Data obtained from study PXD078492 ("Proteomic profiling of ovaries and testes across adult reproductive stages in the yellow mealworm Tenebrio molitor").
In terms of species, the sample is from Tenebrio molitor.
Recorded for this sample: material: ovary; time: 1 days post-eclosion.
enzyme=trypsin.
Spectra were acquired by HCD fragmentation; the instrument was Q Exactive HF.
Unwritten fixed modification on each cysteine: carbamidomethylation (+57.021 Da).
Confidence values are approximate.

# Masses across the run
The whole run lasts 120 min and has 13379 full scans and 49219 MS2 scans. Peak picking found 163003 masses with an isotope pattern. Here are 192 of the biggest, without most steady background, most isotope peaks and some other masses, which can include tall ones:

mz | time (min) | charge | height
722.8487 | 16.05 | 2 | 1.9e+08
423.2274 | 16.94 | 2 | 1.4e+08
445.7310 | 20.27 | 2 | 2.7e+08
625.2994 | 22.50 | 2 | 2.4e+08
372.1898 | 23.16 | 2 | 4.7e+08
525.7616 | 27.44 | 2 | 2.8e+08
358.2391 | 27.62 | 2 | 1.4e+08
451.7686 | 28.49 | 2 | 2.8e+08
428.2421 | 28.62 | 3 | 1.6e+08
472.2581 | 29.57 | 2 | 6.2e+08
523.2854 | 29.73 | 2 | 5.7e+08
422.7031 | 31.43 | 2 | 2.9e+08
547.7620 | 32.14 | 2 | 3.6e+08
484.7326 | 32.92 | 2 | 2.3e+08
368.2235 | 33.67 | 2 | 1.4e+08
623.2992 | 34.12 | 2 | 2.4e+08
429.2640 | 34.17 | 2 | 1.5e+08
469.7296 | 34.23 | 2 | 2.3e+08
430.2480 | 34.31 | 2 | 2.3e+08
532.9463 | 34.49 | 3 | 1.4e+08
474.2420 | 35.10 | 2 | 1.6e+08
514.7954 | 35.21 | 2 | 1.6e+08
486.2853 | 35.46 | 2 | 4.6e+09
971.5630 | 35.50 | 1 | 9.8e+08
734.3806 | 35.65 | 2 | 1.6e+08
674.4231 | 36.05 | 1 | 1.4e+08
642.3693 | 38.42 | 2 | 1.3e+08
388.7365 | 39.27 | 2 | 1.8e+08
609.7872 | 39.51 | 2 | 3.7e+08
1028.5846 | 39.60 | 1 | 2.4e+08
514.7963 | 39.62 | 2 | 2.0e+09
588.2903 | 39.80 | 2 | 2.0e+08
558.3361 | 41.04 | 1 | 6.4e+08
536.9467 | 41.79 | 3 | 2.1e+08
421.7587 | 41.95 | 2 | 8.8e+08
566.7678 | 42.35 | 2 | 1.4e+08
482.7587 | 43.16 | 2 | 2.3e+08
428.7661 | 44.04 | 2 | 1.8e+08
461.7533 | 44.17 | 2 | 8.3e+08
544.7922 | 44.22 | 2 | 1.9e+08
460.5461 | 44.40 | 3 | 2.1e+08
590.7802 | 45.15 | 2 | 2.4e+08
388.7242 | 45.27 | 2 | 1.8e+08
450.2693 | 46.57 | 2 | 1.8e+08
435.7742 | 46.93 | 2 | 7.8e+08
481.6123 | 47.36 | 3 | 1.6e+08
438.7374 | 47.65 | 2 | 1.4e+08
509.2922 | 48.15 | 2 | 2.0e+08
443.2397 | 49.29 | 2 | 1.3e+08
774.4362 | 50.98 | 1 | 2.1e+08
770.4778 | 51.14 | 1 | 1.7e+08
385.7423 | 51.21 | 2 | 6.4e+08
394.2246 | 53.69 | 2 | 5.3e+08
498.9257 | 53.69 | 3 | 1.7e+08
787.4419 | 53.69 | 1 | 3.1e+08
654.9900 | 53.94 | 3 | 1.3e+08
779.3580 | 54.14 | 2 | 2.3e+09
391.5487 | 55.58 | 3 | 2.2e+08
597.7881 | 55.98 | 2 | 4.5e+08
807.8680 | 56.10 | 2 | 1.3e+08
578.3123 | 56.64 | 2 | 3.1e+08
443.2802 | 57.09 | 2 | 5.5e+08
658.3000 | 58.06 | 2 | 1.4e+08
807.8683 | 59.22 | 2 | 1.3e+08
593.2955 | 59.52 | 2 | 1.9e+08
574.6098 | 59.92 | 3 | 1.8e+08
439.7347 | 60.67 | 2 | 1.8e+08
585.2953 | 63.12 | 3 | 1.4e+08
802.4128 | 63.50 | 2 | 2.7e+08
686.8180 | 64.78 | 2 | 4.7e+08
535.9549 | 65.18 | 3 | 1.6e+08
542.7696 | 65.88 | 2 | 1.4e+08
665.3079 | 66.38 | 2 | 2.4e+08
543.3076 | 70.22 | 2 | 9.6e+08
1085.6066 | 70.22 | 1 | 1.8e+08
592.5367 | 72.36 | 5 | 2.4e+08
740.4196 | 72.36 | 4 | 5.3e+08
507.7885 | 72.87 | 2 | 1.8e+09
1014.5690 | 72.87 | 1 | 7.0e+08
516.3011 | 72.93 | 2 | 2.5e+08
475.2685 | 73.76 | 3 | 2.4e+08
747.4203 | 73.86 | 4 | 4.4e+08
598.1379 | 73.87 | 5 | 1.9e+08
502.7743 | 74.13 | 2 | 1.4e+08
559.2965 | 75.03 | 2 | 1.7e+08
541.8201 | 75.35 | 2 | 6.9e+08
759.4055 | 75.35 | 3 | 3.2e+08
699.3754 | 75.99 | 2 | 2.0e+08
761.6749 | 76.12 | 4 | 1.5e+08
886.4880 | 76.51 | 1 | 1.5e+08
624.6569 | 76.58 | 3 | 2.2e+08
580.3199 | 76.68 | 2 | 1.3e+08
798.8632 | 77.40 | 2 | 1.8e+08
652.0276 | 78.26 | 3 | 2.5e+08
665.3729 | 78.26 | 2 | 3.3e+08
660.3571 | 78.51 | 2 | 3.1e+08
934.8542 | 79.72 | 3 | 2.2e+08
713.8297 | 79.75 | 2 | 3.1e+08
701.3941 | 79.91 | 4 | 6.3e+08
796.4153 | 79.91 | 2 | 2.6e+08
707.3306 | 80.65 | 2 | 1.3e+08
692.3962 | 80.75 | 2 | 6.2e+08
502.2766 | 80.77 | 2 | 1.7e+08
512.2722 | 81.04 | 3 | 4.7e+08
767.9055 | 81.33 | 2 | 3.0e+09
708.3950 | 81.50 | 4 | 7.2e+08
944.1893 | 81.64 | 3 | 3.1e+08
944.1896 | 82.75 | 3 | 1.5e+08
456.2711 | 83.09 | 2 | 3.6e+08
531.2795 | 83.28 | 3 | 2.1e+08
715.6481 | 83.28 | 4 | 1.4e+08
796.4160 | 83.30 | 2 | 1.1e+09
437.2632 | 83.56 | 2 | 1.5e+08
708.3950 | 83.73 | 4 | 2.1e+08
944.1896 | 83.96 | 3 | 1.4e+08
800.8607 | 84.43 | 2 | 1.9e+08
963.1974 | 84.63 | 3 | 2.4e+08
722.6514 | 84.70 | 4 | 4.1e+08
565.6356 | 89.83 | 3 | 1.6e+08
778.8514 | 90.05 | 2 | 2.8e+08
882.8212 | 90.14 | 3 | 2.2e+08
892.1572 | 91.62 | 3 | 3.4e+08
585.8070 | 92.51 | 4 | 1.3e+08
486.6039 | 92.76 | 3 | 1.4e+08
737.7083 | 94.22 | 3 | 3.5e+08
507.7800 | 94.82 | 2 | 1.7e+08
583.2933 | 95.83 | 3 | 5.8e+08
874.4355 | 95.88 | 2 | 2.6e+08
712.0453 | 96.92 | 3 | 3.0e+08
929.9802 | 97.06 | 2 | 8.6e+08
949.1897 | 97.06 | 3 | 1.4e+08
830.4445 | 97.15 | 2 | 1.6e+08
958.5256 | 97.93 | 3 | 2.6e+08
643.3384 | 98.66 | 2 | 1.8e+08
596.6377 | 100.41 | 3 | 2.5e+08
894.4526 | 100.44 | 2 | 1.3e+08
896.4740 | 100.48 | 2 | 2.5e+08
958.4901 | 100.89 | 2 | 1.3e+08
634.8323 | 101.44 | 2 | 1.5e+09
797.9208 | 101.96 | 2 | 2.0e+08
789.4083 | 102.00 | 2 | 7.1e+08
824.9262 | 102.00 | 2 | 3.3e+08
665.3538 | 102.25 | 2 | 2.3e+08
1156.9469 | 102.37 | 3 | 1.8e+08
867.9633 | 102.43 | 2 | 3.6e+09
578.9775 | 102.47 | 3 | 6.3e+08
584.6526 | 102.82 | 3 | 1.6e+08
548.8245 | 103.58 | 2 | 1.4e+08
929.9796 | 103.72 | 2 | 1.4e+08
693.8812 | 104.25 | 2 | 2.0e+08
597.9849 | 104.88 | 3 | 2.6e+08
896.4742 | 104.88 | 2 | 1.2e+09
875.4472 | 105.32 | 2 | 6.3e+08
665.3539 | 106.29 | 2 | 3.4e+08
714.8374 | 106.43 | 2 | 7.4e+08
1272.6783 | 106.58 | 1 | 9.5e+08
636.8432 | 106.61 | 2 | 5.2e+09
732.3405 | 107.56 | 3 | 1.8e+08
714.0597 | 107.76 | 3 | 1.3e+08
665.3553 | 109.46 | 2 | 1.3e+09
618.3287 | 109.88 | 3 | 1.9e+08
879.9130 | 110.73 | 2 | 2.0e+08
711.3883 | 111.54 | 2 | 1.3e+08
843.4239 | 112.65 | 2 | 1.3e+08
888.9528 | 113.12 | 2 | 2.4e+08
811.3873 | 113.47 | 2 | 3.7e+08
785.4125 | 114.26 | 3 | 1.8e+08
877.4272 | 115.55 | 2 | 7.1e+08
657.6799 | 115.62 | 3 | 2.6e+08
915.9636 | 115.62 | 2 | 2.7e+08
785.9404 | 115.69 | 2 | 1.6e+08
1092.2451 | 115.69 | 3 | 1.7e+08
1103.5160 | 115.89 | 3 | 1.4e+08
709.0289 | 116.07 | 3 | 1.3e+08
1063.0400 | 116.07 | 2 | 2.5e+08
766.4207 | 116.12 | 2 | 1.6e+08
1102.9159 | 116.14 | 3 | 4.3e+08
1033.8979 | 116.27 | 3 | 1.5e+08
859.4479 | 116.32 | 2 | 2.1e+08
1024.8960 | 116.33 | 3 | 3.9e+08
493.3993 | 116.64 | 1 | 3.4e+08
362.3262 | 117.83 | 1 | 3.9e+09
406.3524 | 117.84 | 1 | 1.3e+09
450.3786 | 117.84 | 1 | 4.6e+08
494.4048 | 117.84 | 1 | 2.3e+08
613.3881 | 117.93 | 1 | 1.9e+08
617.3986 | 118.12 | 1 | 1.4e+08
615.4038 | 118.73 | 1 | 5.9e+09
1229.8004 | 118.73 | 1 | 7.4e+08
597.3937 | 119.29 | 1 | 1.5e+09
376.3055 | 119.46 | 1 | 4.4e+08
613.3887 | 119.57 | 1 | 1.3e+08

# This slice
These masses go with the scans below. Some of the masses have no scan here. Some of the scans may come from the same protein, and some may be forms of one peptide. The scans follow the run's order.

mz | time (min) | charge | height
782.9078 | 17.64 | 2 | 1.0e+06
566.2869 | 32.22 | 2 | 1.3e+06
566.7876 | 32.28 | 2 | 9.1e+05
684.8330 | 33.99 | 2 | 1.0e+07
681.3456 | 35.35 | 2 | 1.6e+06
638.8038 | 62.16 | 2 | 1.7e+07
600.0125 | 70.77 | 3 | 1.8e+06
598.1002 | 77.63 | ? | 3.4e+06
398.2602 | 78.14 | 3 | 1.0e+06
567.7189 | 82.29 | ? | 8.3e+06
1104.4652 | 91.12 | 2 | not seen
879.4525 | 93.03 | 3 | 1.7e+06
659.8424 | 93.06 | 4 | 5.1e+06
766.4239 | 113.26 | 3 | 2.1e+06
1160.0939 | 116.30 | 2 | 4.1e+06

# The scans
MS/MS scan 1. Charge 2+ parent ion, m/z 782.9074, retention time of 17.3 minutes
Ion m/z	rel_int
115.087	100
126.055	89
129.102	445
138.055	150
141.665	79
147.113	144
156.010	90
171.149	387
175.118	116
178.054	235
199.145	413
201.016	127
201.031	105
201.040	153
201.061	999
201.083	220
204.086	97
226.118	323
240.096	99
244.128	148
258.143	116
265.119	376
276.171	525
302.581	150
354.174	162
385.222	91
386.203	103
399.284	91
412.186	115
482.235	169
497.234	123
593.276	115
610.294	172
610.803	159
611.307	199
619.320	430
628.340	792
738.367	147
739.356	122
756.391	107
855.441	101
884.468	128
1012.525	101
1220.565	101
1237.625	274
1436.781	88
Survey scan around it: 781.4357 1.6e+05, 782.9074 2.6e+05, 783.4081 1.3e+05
Explained peaks: {"147.11": "y1", "628.34": "y5", "756.39": "y6", "884.47": "y7", "1012.53": "y8", "1237.63": "y10", "619.32": "y10 2+", "199.15": "b2", "129.10": "y1-H2O", "258.14": "y2-NH3", "385.22": "y3-H2O", "386.20": "y3-NH3", "611.31": "y5-NH3", "610.80": "y10-NH3 2+", "171.15": "a2", "354.17": "internal-PQQ", "482.24": "internal-PQQQ", "610.29": "internal-PQQQQ"}
Sequence: VVEPQQQQPQQQK
Certainty: 0.99

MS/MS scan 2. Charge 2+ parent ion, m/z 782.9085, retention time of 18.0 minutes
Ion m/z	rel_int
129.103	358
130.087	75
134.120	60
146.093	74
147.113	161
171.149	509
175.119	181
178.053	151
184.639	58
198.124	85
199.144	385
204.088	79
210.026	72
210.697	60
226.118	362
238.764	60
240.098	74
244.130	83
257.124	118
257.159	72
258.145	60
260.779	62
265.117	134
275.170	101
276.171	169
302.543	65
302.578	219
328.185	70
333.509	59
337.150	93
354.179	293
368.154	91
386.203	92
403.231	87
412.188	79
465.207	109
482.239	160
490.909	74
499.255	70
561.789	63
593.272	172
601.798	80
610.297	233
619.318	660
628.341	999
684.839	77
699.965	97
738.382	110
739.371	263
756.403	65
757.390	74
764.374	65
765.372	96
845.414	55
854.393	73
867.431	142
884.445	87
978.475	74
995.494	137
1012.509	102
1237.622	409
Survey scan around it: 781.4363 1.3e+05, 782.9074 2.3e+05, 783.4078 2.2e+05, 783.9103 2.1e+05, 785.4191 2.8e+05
The same precursor as scan 1. Recurring here: that scan's b2, y1, y5, y6, y8, y10 and y10 2+.
Explained peaks: {"147.11": "y1", "275.17": "y2", "403.23": "y3", "628.34": "y5", "756.40": "y6", "884.45": "y7", "1012.51": "y8", "1237.62": "y10", "619.32": "y10 2+", "199.14": "b2", "328.19": "b3", "129.10": "y1-H2O", "130.09": "y1-NH3", "257.16": "y2-H2O", "258.15": "y2-NH3", "386.20": "y3-NH3", "739.37": "y6-NH3", "867.43": "y7-NH3", "995.49": "y8-NH3", "171.15": "a2", "198.12": "internal-PQ-CO", "226.12": "internal-PQ", "257.12": "internal-QQ", "354.18": "internal-PQQ", "482.24": "internal-PQQQ", "610.30": "internal-PQQQQ"}
Sequence: VVEPQQQQPQQQK
Certainty: 0.99

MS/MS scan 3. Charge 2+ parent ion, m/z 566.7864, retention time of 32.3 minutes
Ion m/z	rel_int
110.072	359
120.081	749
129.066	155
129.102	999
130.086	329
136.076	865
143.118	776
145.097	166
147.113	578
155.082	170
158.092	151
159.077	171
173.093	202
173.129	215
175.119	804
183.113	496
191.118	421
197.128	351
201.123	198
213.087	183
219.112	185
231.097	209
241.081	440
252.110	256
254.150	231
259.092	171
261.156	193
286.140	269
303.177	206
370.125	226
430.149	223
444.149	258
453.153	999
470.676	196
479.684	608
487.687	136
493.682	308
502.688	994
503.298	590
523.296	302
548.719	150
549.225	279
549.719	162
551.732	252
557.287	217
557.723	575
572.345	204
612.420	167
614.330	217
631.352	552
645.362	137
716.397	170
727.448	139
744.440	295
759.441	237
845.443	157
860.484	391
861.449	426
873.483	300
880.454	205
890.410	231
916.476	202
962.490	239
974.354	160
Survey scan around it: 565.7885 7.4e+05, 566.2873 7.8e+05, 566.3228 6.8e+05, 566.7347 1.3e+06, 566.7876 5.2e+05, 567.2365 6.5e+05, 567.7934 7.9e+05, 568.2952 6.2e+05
Explained peaks: {"175.12": "y1", "303.18": "y2", "503.30": "y4", "631.35": "y5", "744.44": "y6", "873.48": "y7", "259.09": "b2", "158.09": "y1-NH3", "614.33": "y5-NH3", "241.08": "b2-H2O", "370.13": "b3-H2O", "231.10": "a2", "557.29": "parent-H2O 2+"}
Sequence: EEELQSIQR selected as M+1
Certainty: 0.99

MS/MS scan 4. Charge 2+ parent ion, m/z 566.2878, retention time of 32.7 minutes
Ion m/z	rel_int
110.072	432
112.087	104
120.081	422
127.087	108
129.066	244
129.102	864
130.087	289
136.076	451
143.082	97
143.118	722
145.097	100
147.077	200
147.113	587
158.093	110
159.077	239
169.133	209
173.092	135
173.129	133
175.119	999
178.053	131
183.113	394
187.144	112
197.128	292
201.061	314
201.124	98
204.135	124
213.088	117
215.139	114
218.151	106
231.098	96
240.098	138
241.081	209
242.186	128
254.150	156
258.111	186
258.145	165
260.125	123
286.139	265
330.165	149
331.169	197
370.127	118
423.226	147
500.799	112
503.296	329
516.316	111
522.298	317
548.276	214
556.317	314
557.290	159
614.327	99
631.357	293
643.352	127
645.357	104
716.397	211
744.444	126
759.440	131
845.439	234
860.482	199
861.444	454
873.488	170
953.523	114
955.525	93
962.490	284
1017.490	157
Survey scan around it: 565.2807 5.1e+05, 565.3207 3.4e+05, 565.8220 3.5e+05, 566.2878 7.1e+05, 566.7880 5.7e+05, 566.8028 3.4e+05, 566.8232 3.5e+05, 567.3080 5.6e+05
Explained peaks: {"175.12": "y1", "503.30": "y4", "631.36": "y5", "744.44": "y6", "873.49": "y7", "158.09": "y1-NH3", "614.33": "y5-NH3", "241.08": "b2-H2O", "370.13": "b3-H2O", "231.10": "a2", "557.29": "parent-H2O 2+", "112.09": "immonium R-NH3"}
Sequence: EEELQSIQR
Certainty: 0.90

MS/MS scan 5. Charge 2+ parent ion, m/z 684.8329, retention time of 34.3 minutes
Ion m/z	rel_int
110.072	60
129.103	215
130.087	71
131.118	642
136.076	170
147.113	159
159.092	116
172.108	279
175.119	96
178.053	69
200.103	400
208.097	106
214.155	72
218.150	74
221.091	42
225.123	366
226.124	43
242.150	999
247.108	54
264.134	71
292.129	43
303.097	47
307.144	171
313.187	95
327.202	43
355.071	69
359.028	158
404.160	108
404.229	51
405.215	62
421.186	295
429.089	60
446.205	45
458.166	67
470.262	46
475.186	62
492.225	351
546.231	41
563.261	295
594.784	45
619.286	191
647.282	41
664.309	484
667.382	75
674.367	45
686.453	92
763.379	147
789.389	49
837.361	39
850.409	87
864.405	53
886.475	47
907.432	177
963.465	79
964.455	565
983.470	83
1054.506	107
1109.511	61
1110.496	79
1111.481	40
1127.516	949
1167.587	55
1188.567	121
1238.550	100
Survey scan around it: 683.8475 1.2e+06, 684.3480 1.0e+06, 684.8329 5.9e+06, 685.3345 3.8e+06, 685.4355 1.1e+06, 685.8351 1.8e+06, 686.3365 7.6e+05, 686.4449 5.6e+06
Explained peaks: {"147.11": "y1", "307.14": "y2", "421.19": "y3", "492.23": "y4", "563.26": "y5", "664.31": "y6", "763.38": "y7", "850.41": "y8", "907.43": "y9", "964.46": "y10", "1127.52": "y11", "242.15": "b2", "405.22": "b3", "129.10": "y1-H2O", "130.09": "y1-NH3", "404.16": "y3-NH3", "546.23": "y5-NH3", "647.28": "y6-NH3", "1109.51": "y11-H2O", "1110.50": "y11-NH3", "1238.55": "y12-NH3", "619.29": "y12-H2O 2+", "225.12": "b2-NH3", "214.16": "a2", "221.09": "internal-YG", "264.13": "internal-QY-CO", "292.13": "internal-QY", "136.08": "immonium Y"}
Sequence: IQYGGSVTAANCK
Certainty: 0.99

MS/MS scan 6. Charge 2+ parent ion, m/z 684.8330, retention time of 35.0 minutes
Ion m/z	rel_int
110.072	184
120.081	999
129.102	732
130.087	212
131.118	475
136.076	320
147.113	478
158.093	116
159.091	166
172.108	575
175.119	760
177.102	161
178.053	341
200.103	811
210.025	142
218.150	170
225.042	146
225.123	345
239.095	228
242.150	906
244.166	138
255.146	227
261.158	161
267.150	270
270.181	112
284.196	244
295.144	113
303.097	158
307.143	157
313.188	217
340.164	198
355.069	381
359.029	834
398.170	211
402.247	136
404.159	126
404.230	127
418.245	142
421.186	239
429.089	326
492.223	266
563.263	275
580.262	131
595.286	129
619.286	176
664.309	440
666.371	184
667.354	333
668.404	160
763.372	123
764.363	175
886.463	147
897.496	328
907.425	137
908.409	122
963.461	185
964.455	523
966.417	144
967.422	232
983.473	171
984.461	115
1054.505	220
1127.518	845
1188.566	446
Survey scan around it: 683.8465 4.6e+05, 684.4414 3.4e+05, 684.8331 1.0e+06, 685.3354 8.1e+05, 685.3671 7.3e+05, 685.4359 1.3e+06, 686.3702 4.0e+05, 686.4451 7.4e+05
Same precursor as scan 5. Recurring here: that scan's y3, y4, y5, y6, y7, y9, y10 and y11.
Explained peaks: {"147.11": "y1", "307.14": "y2", "421.19": "y3", "492.22": "y4", "563.26": "y5", "664.31": "y6", "763.37": "y7", "907.43": "y9", "964.46": "y10", "1127.52": "y11", "242.15": "b2", "129.10": "y1-H2O", "130.09": "y1-NH3", "404.16": "y3-NH3", "619.29": "y12-H2O 2+", "225.12": "b2-NH3", "136.08": "immonium Y"}
Sequence: IQYGGSVTAANCK
Certainty: 0.99

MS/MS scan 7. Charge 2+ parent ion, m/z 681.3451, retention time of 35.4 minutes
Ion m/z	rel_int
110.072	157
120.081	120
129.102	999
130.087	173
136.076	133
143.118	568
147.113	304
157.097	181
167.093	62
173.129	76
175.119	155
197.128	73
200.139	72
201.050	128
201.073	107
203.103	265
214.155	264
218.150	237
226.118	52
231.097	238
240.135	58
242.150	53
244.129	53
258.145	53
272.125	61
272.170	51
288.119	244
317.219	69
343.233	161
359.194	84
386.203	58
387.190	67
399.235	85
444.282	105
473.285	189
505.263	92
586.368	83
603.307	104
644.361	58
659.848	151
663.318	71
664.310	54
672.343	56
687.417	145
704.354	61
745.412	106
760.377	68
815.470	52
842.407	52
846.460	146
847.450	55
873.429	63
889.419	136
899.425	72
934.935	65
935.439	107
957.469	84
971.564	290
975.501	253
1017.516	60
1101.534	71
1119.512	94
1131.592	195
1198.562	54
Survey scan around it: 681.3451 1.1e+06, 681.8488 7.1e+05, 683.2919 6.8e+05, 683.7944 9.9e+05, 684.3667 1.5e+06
Explained peaks: {"147.11": "y1", "343.23": "y3", "444.28": "y4", "644.36": "y6", "745.41": "y7", "846.46": "y8", "975.50": "y9", "1131.59": "y11", "231.10": "b2", "288.12": "b3", "387.19": "b4", "129.10": "y1-H2O", "130.09": "y1-NH3", "203.10": "a2", "359.19": "a4", "672.34": "parent-H2O 2+"}
Sequence: TEGVETTAETPVK
Certainty: 0.99

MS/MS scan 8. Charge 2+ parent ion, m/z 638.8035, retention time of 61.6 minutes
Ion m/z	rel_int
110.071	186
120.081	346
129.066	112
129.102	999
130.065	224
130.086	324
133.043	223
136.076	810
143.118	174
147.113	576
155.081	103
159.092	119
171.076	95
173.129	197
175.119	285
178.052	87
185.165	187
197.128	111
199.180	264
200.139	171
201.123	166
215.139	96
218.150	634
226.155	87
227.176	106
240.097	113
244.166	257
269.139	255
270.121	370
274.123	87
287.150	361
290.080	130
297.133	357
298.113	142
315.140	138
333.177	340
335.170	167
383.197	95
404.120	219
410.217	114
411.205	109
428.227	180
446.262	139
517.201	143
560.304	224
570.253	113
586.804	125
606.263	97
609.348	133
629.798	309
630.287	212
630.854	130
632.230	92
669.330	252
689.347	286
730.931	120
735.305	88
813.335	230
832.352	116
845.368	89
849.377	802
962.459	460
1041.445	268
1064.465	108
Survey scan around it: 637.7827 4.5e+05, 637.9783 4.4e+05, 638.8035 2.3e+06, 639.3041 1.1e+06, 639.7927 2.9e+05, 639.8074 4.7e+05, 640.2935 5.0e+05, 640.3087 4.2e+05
Explained peaks: {"147.11": "y1", "218.15": "y2", "333.18": "y3", "446.26": "y4", "560.30": "y5", "689.35": "y6", "849.38": "y7", "962.46": "y8", "428.23": "b3", "129.10": "y1-H2O", "130.09": "y1-NH3", "200.14": "y2-H2O", "201.12": "y2-NH3", "832.35": "y7-NH3", "297.13": "b2-H2O", "410.22": "b3-H2O", "411.21": "b3-NH3", "570.25": "b4-H2O", "813.34": "b6-H2O", "1041.45": "b8-H2O", "287.15": "a2", "629.80": "parent-H2O 2+", "630.29": "parent-NH3 2+", "274.12": "internal-IC", "290.08": "internal-CE", "133.04": "immonium C(cam)", "159.09": "immonium W"}
Sequence: QWICENIDAK
Certainty: 0.99

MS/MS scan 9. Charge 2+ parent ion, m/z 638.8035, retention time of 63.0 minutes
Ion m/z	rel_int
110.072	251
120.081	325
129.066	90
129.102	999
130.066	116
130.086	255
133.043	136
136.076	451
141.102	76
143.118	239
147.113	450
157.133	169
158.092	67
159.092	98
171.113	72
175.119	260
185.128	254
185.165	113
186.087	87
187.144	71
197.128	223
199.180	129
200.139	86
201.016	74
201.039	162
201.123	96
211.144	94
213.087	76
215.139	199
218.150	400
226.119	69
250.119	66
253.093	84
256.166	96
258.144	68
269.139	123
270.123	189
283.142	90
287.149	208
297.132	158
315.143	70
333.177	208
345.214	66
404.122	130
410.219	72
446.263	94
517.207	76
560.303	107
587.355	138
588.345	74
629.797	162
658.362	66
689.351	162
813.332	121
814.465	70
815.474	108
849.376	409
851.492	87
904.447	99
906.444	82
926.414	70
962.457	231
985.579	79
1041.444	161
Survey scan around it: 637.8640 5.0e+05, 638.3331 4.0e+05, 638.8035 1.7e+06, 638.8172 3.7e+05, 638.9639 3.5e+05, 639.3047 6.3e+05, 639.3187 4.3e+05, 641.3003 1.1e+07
The same precursor as scan 8. Recurring here: that scan's y1, y2, y3, y4, y5, y6, y7 and y8.
Explained peaks: {"147.11": "y1", "218.15": "y2", "333.18": "y3", "446.26": "y4", "560.30": "y5", "689.35": "y6", "849.38": "y7", "962.46": "y8", "315.14": "b2", "129.10": "y1-H2O", "130.09": "y1-NH3", "200.14": "y2-H2O", "201.12": "y2-NH3", "297.13": "b2-H2O", "410.22": "b3-H2O", "813.33": "b6-H2O", "926.41": "b7-H2O", "1041.44": "b8-H2O", "287.15": "a2", "629.80": "parent-H2O 2+", "404.12": "internal-CEN", "517.21": "internal-ICEN", "133.04": "immonium C(cam)", "159.09": "immonium W"}
Sequence: QWICENIDAK
Certainty: 0.99

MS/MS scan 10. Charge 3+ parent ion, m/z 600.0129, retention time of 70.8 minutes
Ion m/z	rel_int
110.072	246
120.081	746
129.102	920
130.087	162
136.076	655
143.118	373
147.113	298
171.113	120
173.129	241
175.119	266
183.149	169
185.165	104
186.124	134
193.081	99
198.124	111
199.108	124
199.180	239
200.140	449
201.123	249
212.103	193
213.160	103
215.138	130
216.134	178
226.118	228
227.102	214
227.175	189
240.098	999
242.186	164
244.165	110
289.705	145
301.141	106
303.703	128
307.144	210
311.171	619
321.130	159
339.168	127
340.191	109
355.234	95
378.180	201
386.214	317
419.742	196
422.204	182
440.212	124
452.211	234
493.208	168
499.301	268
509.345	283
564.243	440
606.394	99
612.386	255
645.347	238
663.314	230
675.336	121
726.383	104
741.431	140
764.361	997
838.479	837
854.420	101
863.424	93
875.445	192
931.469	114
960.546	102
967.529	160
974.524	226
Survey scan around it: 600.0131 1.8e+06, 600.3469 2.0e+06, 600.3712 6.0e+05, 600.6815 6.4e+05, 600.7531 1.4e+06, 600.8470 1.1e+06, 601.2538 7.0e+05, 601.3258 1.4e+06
Explained peaks: {"175.12": "y1", "386.21": "y4", "499.30": "y5", "612.39": "y6", "741.43": "y7", "838.48": "y8", "419.74": "y8 2+", "967.53": "y9", "645.35": "y12 2+", "171.11": "b2", "509.35": "b5", "606.39": "b6", "303.70": "b6 2+", "960.55": "b9", "143.12": "a2", "212.10": "internal-GGP", "452.21": "internal-PPQE"}
Sequence: LGKPIPPQEPEIIGGPR
Certainty: 0.99

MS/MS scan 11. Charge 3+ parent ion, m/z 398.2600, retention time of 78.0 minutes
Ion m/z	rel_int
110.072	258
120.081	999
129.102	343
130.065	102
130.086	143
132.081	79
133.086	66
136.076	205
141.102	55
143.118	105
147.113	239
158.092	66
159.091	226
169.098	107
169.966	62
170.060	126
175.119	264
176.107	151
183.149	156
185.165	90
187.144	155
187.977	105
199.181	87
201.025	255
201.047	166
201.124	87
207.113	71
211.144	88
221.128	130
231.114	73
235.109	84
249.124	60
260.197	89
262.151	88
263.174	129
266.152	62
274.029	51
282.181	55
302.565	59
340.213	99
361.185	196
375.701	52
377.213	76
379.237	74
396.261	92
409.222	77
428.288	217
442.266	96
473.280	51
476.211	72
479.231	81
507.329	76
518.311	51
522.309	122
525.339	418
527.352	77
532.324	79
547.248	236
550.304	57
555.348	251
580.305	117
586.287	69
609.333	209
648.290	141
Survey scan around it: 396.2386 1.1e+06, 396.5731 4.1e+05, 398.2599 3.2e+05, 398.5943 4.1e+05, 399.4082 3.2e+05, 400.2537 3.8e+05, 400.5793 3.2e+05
Explained peaks: {"147.11": "y1", "260.20": "y2", "428.29": "y4", "525.34": "y5", "263.17": "y5 2+", "442.27": "b4", "555.35": "b5", "129.10": "y1-H2O", "130.09": "y1-NH3", "211.14": "b2-NH3", "527.35": "a5"}
Sequence: KVVDLLPPALK
Certainty: 0.99

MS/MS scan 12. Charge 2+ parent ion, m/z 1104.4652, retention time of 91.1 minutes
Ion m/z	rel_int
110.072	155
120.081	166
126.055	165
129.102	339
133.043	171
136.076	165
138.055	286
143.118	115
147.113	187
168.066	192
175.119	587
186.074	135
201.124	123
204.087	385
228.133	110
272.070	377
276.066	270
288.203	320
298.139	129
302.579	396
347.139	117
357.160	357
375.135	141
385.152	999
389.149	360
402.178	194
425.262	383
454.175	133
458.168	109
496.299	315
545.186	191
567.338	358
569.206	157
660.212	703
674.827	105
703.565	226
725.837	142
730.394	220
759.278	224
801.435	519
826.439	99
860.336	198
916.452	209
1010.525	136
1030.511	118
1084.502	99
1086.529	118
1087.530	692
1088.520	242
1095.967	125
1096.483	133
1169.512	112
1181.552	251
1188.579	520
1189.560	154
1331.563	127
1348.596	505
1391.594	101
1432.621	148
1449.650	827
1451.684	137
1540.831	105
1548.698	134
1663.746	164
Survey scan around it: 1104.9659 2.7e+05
Explained peaks: {"175.12": "y1", "288.20": "y2", "425.26": "y3", "496.30": "y4", "567.34": "y5", "730.39": "y6", "801.44": "y7", "916.45": "y8", "1030.51": "y9", "1087.53": "y10", "1188.58": "y11", "1348.60": "y12", "1449.65": "y13", "1548.70": "y14", "1663.75": "y15", "272.07": "b2", "385.15": "b3", "545.19": "b4", "660.21": "b5", "759.28": "b6", "860.34": "b7", "1331.56": "y12-NH3", "1432.62": "y13-NH3", "133.04": "a1", "357.16": "a3", "1095.97": "parent-NH3 2+", "201.12": "internal-VT", "276.07": "internal-CD", "375.14": "internal-CDV", "389.15": "internal-LCD", "110.07": "immonium H", "136.08": "immonium Y"}
Sequence: CQ(-17.03)LCDVTCTGNDAYAAHIR
Certainty: 0.75

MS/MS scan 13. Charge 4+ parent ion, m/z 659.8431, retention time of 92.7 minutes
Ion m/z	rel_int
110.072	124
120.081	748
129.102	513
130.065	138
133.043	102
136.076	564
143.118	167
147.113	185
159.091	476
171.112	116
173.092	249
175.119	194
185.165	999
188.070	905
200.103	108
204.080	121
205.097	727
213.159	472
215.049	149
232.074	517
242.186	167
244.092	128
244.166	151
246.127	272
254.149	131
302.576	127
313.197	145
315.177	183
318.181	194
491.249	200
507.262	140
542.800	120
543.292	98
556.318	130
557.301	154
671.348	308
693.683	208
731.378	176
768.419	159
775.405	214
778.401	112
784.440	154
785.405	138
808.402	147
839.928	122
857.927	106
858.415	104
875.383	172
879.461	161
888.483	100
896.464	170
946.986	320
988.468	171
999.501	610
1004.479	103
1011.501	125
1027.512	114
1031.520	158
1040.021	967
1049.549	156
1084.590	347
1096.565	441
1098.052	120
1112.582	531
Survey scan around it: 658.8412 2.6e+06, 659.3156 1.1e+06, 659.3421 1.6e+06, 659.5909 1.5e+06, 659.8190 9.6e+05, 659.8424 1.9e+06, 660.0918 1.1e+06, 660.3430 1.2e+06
Explained peaks: {"175.12": "y1", "778.40": "y6", "879.46": "y7", "775.41": "y13 2+", "839.93": "y14 2+", "896.46": "y15 2+", "946.99": "y16 2+", "1011.50": "y17 2+", "1040.02": "y18 2+", "693.68": "y18 3+", "1096.57": "y19 2+", "731.38": "y19 3+", "808.40": "y21 3+", "213.16": "b2", "1031.52": "y18-NH3 2+", "185.17": "a2", "120.08": "immonium F", "133.04": "immonium C(cam)"}
Sequence: VIACIGETLEEREAGKTEEVVFR selected as M+1
Certainty: 0.99

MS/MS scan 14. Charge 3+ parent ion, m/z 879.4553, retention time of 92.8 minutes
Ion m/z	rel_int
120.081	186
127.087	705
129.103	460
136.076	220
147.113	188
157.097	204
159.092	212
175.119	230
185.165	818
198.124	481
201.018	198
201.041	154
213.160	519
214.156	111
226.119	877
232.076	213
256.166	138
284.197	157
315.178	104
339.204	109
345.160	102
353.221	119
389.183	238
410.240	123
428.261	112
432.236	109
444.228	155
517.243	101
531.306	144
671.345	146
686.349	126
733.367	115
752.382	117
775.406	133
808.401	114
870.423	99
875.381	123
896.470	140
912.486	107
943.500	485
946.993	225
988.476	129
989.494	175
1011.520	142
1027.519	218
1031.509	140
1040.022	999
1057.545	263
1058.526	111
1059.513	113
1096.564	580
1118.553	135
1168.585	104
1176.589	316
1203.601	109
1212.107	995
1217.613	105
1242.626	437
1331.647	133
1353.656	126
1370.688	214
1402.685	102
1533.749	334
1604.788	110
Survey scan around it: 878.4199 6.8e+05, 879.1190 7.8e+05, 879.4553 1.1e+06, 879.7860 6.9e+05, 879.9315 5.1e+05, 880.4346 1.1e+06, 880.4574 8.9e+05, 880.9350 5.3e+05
Explained peaks: {"175.12": "y1", "775.41": "y13 2+", "896.47": "y15 2+", "946.99": "y16 2+", "1011.52": "y17 2+", "1040.02": "y18 2+", "1096.56": "y19 2+", "1176.59": "y20 2+", "1212.11": "y21 2+", "808.40": "y21 3+", "213.16": "b2", "284.20": "b3", "444.23": "b4", "686.35": "b12 2+", "1058.53": "b19 2+", "1031.51": "y18-NH3 2+", "1203.60": "y21-NH3 2+", "870.42": "b16-NH3 2+", "185.17": "a2", "232.08": "internal-AC", "345.16": "internal-IAC", "120.08": "immonium F"}
Sequence: VIACIGETLEEREAGKTEEVVFR selected as M+1
Certainty: 0.99

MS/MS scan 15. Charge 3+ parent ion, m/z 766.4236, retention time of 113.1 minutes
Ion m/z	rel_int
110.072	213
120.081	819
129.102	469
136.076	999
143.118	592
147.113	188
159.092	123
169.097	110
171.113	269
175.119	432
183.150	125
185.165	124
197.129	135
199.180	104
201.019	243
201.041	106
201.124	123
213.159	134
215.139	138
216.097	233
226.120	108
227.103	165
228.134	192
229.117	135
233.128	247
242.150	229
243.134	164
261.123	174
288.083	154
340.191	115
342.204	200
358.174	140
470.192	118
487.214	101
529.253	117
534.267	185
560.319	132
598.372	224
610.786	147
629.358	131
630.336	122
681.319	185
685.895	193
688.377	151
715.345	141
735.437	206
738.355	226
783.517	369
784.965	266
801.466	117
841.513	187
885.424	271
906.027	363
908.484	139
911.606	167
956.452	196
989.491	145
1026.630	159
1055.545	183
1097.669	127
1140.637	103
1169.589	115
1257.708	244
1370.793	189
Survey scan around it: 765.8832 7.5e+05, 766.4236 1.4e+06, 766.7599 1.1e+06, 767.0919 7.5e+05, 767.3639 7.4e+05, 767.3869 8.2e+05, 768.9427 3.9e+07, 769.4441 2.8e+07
Explained peaks: {"175.12": "y1", "783.52": "y7", "911.61": "y8", "1026.63": "y9", "1097.67": "y10", "1257.71": "y11", "629.36": "y11 2+", "1370.79": "y12", "685.90": "y12 2+", "735.44": "y13 2+", "784.97": "y14 2+", "841.51": "y15 2+", "906.03": "y16 2+", "487.21": "b5", "470.19": "b5-NH3", "342.20": "internal-VEL"}
Sequence: GDTNVELVVLCADKPTLALLR
Certainty: 0.99

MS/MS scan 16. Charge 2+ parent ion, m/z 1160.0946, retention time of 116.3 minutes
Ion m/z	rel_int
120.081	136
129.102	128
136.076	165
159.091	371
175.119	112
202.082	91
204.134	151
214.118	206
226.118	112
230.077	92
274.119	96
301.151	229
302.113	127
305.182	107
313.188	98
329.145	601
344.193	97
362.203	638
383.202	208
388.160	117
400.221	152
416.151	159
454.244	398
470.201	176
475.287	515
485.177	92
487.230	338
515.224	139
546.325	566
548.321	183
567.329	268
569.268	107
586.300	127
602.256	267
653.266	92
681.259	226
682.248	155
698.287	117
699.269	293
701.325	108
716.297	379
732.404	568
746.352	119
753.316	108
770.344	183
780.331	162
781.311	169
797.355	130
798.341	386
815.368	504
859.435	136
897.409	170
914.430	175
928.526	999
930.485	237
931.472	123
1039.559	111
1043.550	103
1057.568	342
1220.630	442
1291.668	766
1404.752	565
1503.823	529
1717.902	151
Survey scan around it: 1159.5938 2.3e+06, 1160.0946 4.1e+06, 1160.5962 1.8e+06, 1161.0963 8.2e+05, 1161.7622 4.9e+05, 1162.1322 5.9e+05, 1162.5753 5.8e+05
Explained peaks: {"204.13": "y2", "305.18": "y3", "362.20": "y4", "475.29": "y5", "546.33": "y6", "732.40": "y7", "928.53": "y9", "1057.57": "y10", "1220.63": "y11", "1291.67": "y12", "1404.75": "y13", "1503.82": "y14", "214.12": "b2", "329.15": "b3", "515.22": "b4", "602.26": "b5", "716.30": "b6", "815.37": "b7", "914.43": "b8", "129.10": "y1-H2O", "344.19": "y4-H2O", "1039.56": "y10-H2O", "698.29": "b6-H2O", "699.27": "b6-NH3", "797.36": "b7-H2O", "798.34": "b7-NH3", "897.41": "b8-NH3", "301.15": "a3", "487.23": "a4", "202.08": "internal-SN", "230.08": "internal-ND", "274.12": "internal-WS", "302.11": "internal-DW", "313.19": "internal-NVV", "388.16": "internal-WSN", "400.22": "internal-SNVV", "454.24": "internal-PVWA", "567.33": "internal-PVWAI", "136.08": "immonium Y", "159.09": "immonium W"}
Sequence: VNDWSNVVIAYEPVWAIGTGK selected as M+1
Certainty: 0.99

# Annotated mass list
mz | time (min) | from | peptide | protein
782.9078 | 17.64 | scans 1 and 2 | VVEPQQQQPQQQK | Zinc finger RNA-binding protein (A0A8J6H335)
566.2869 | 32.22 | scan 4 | EEELQSIQR | Zinc finger RNA-binding protein (A0A8J6H335)
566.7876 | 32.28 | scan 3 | EEELQSIQR selected as M+1 | Zinc finger RNA-binding protein (A0A8J6H335)
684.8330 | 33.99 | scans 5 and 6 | IQYGGSVTAANCK | tpi
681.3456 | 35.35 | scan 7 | TEGVETTAETPVK | Zinc finger RNA-binding protein (A0A8J6H335)
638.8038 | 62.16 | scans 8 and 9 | QWICENIDAK | tpi
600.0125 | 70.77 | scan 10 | LGKPIPPQEPEIIGGPR | Zinc finger RNA-binding protein (A0A8J6H335)
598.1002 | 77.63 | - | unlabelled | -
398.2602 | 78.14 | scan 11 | KVVDLLPPALK | Zinc finger RNA-binding protein (A0A8J6H335)
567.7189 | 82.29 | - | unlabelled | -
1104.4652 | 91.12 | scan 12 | CQ(-17.03)LCDVTCTGNDAYAAHIR (uncertain) | Zinc finger RNA-binding protein (A0A8J6H335), if the peptide is right
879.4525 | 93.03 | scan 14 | VIACIGETLEEREAGKTEEVVFR selected as M+1 | tpi
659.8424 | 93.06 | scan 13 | VIACIGETLEEREAGKTEEVVFR selected as M+1 | tpi
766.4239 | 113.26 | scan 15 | GDTNVELVVLCADKPTLALLR | Zinc finger RNA-binding protein (A0A8J6H335)
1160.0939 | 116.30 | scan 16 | VNDWSNVVIAYEPVWAIGTGK selected as M+1 | tpi

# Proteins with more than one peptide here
- Scans 1, 2, 3, 4, 7, 10, 11 and 15: 6 peptides of Zinc finger RNA-binding protein (GEV33_011896, A0A8J6H335). These scans cover residues 51-67, 259-267, 325-337, 375-406 and 709-721 of its 721 residues. Scan 12 may belong here too.
- Scans 5, 6, 8, 9, 13, 14 and 16: 4 peptides of Triosephosphate isomerase (tpi, Q8MPF2). These scans cover residues 122-144, 153-173, 189-198 and 205-217 of its 247 residues.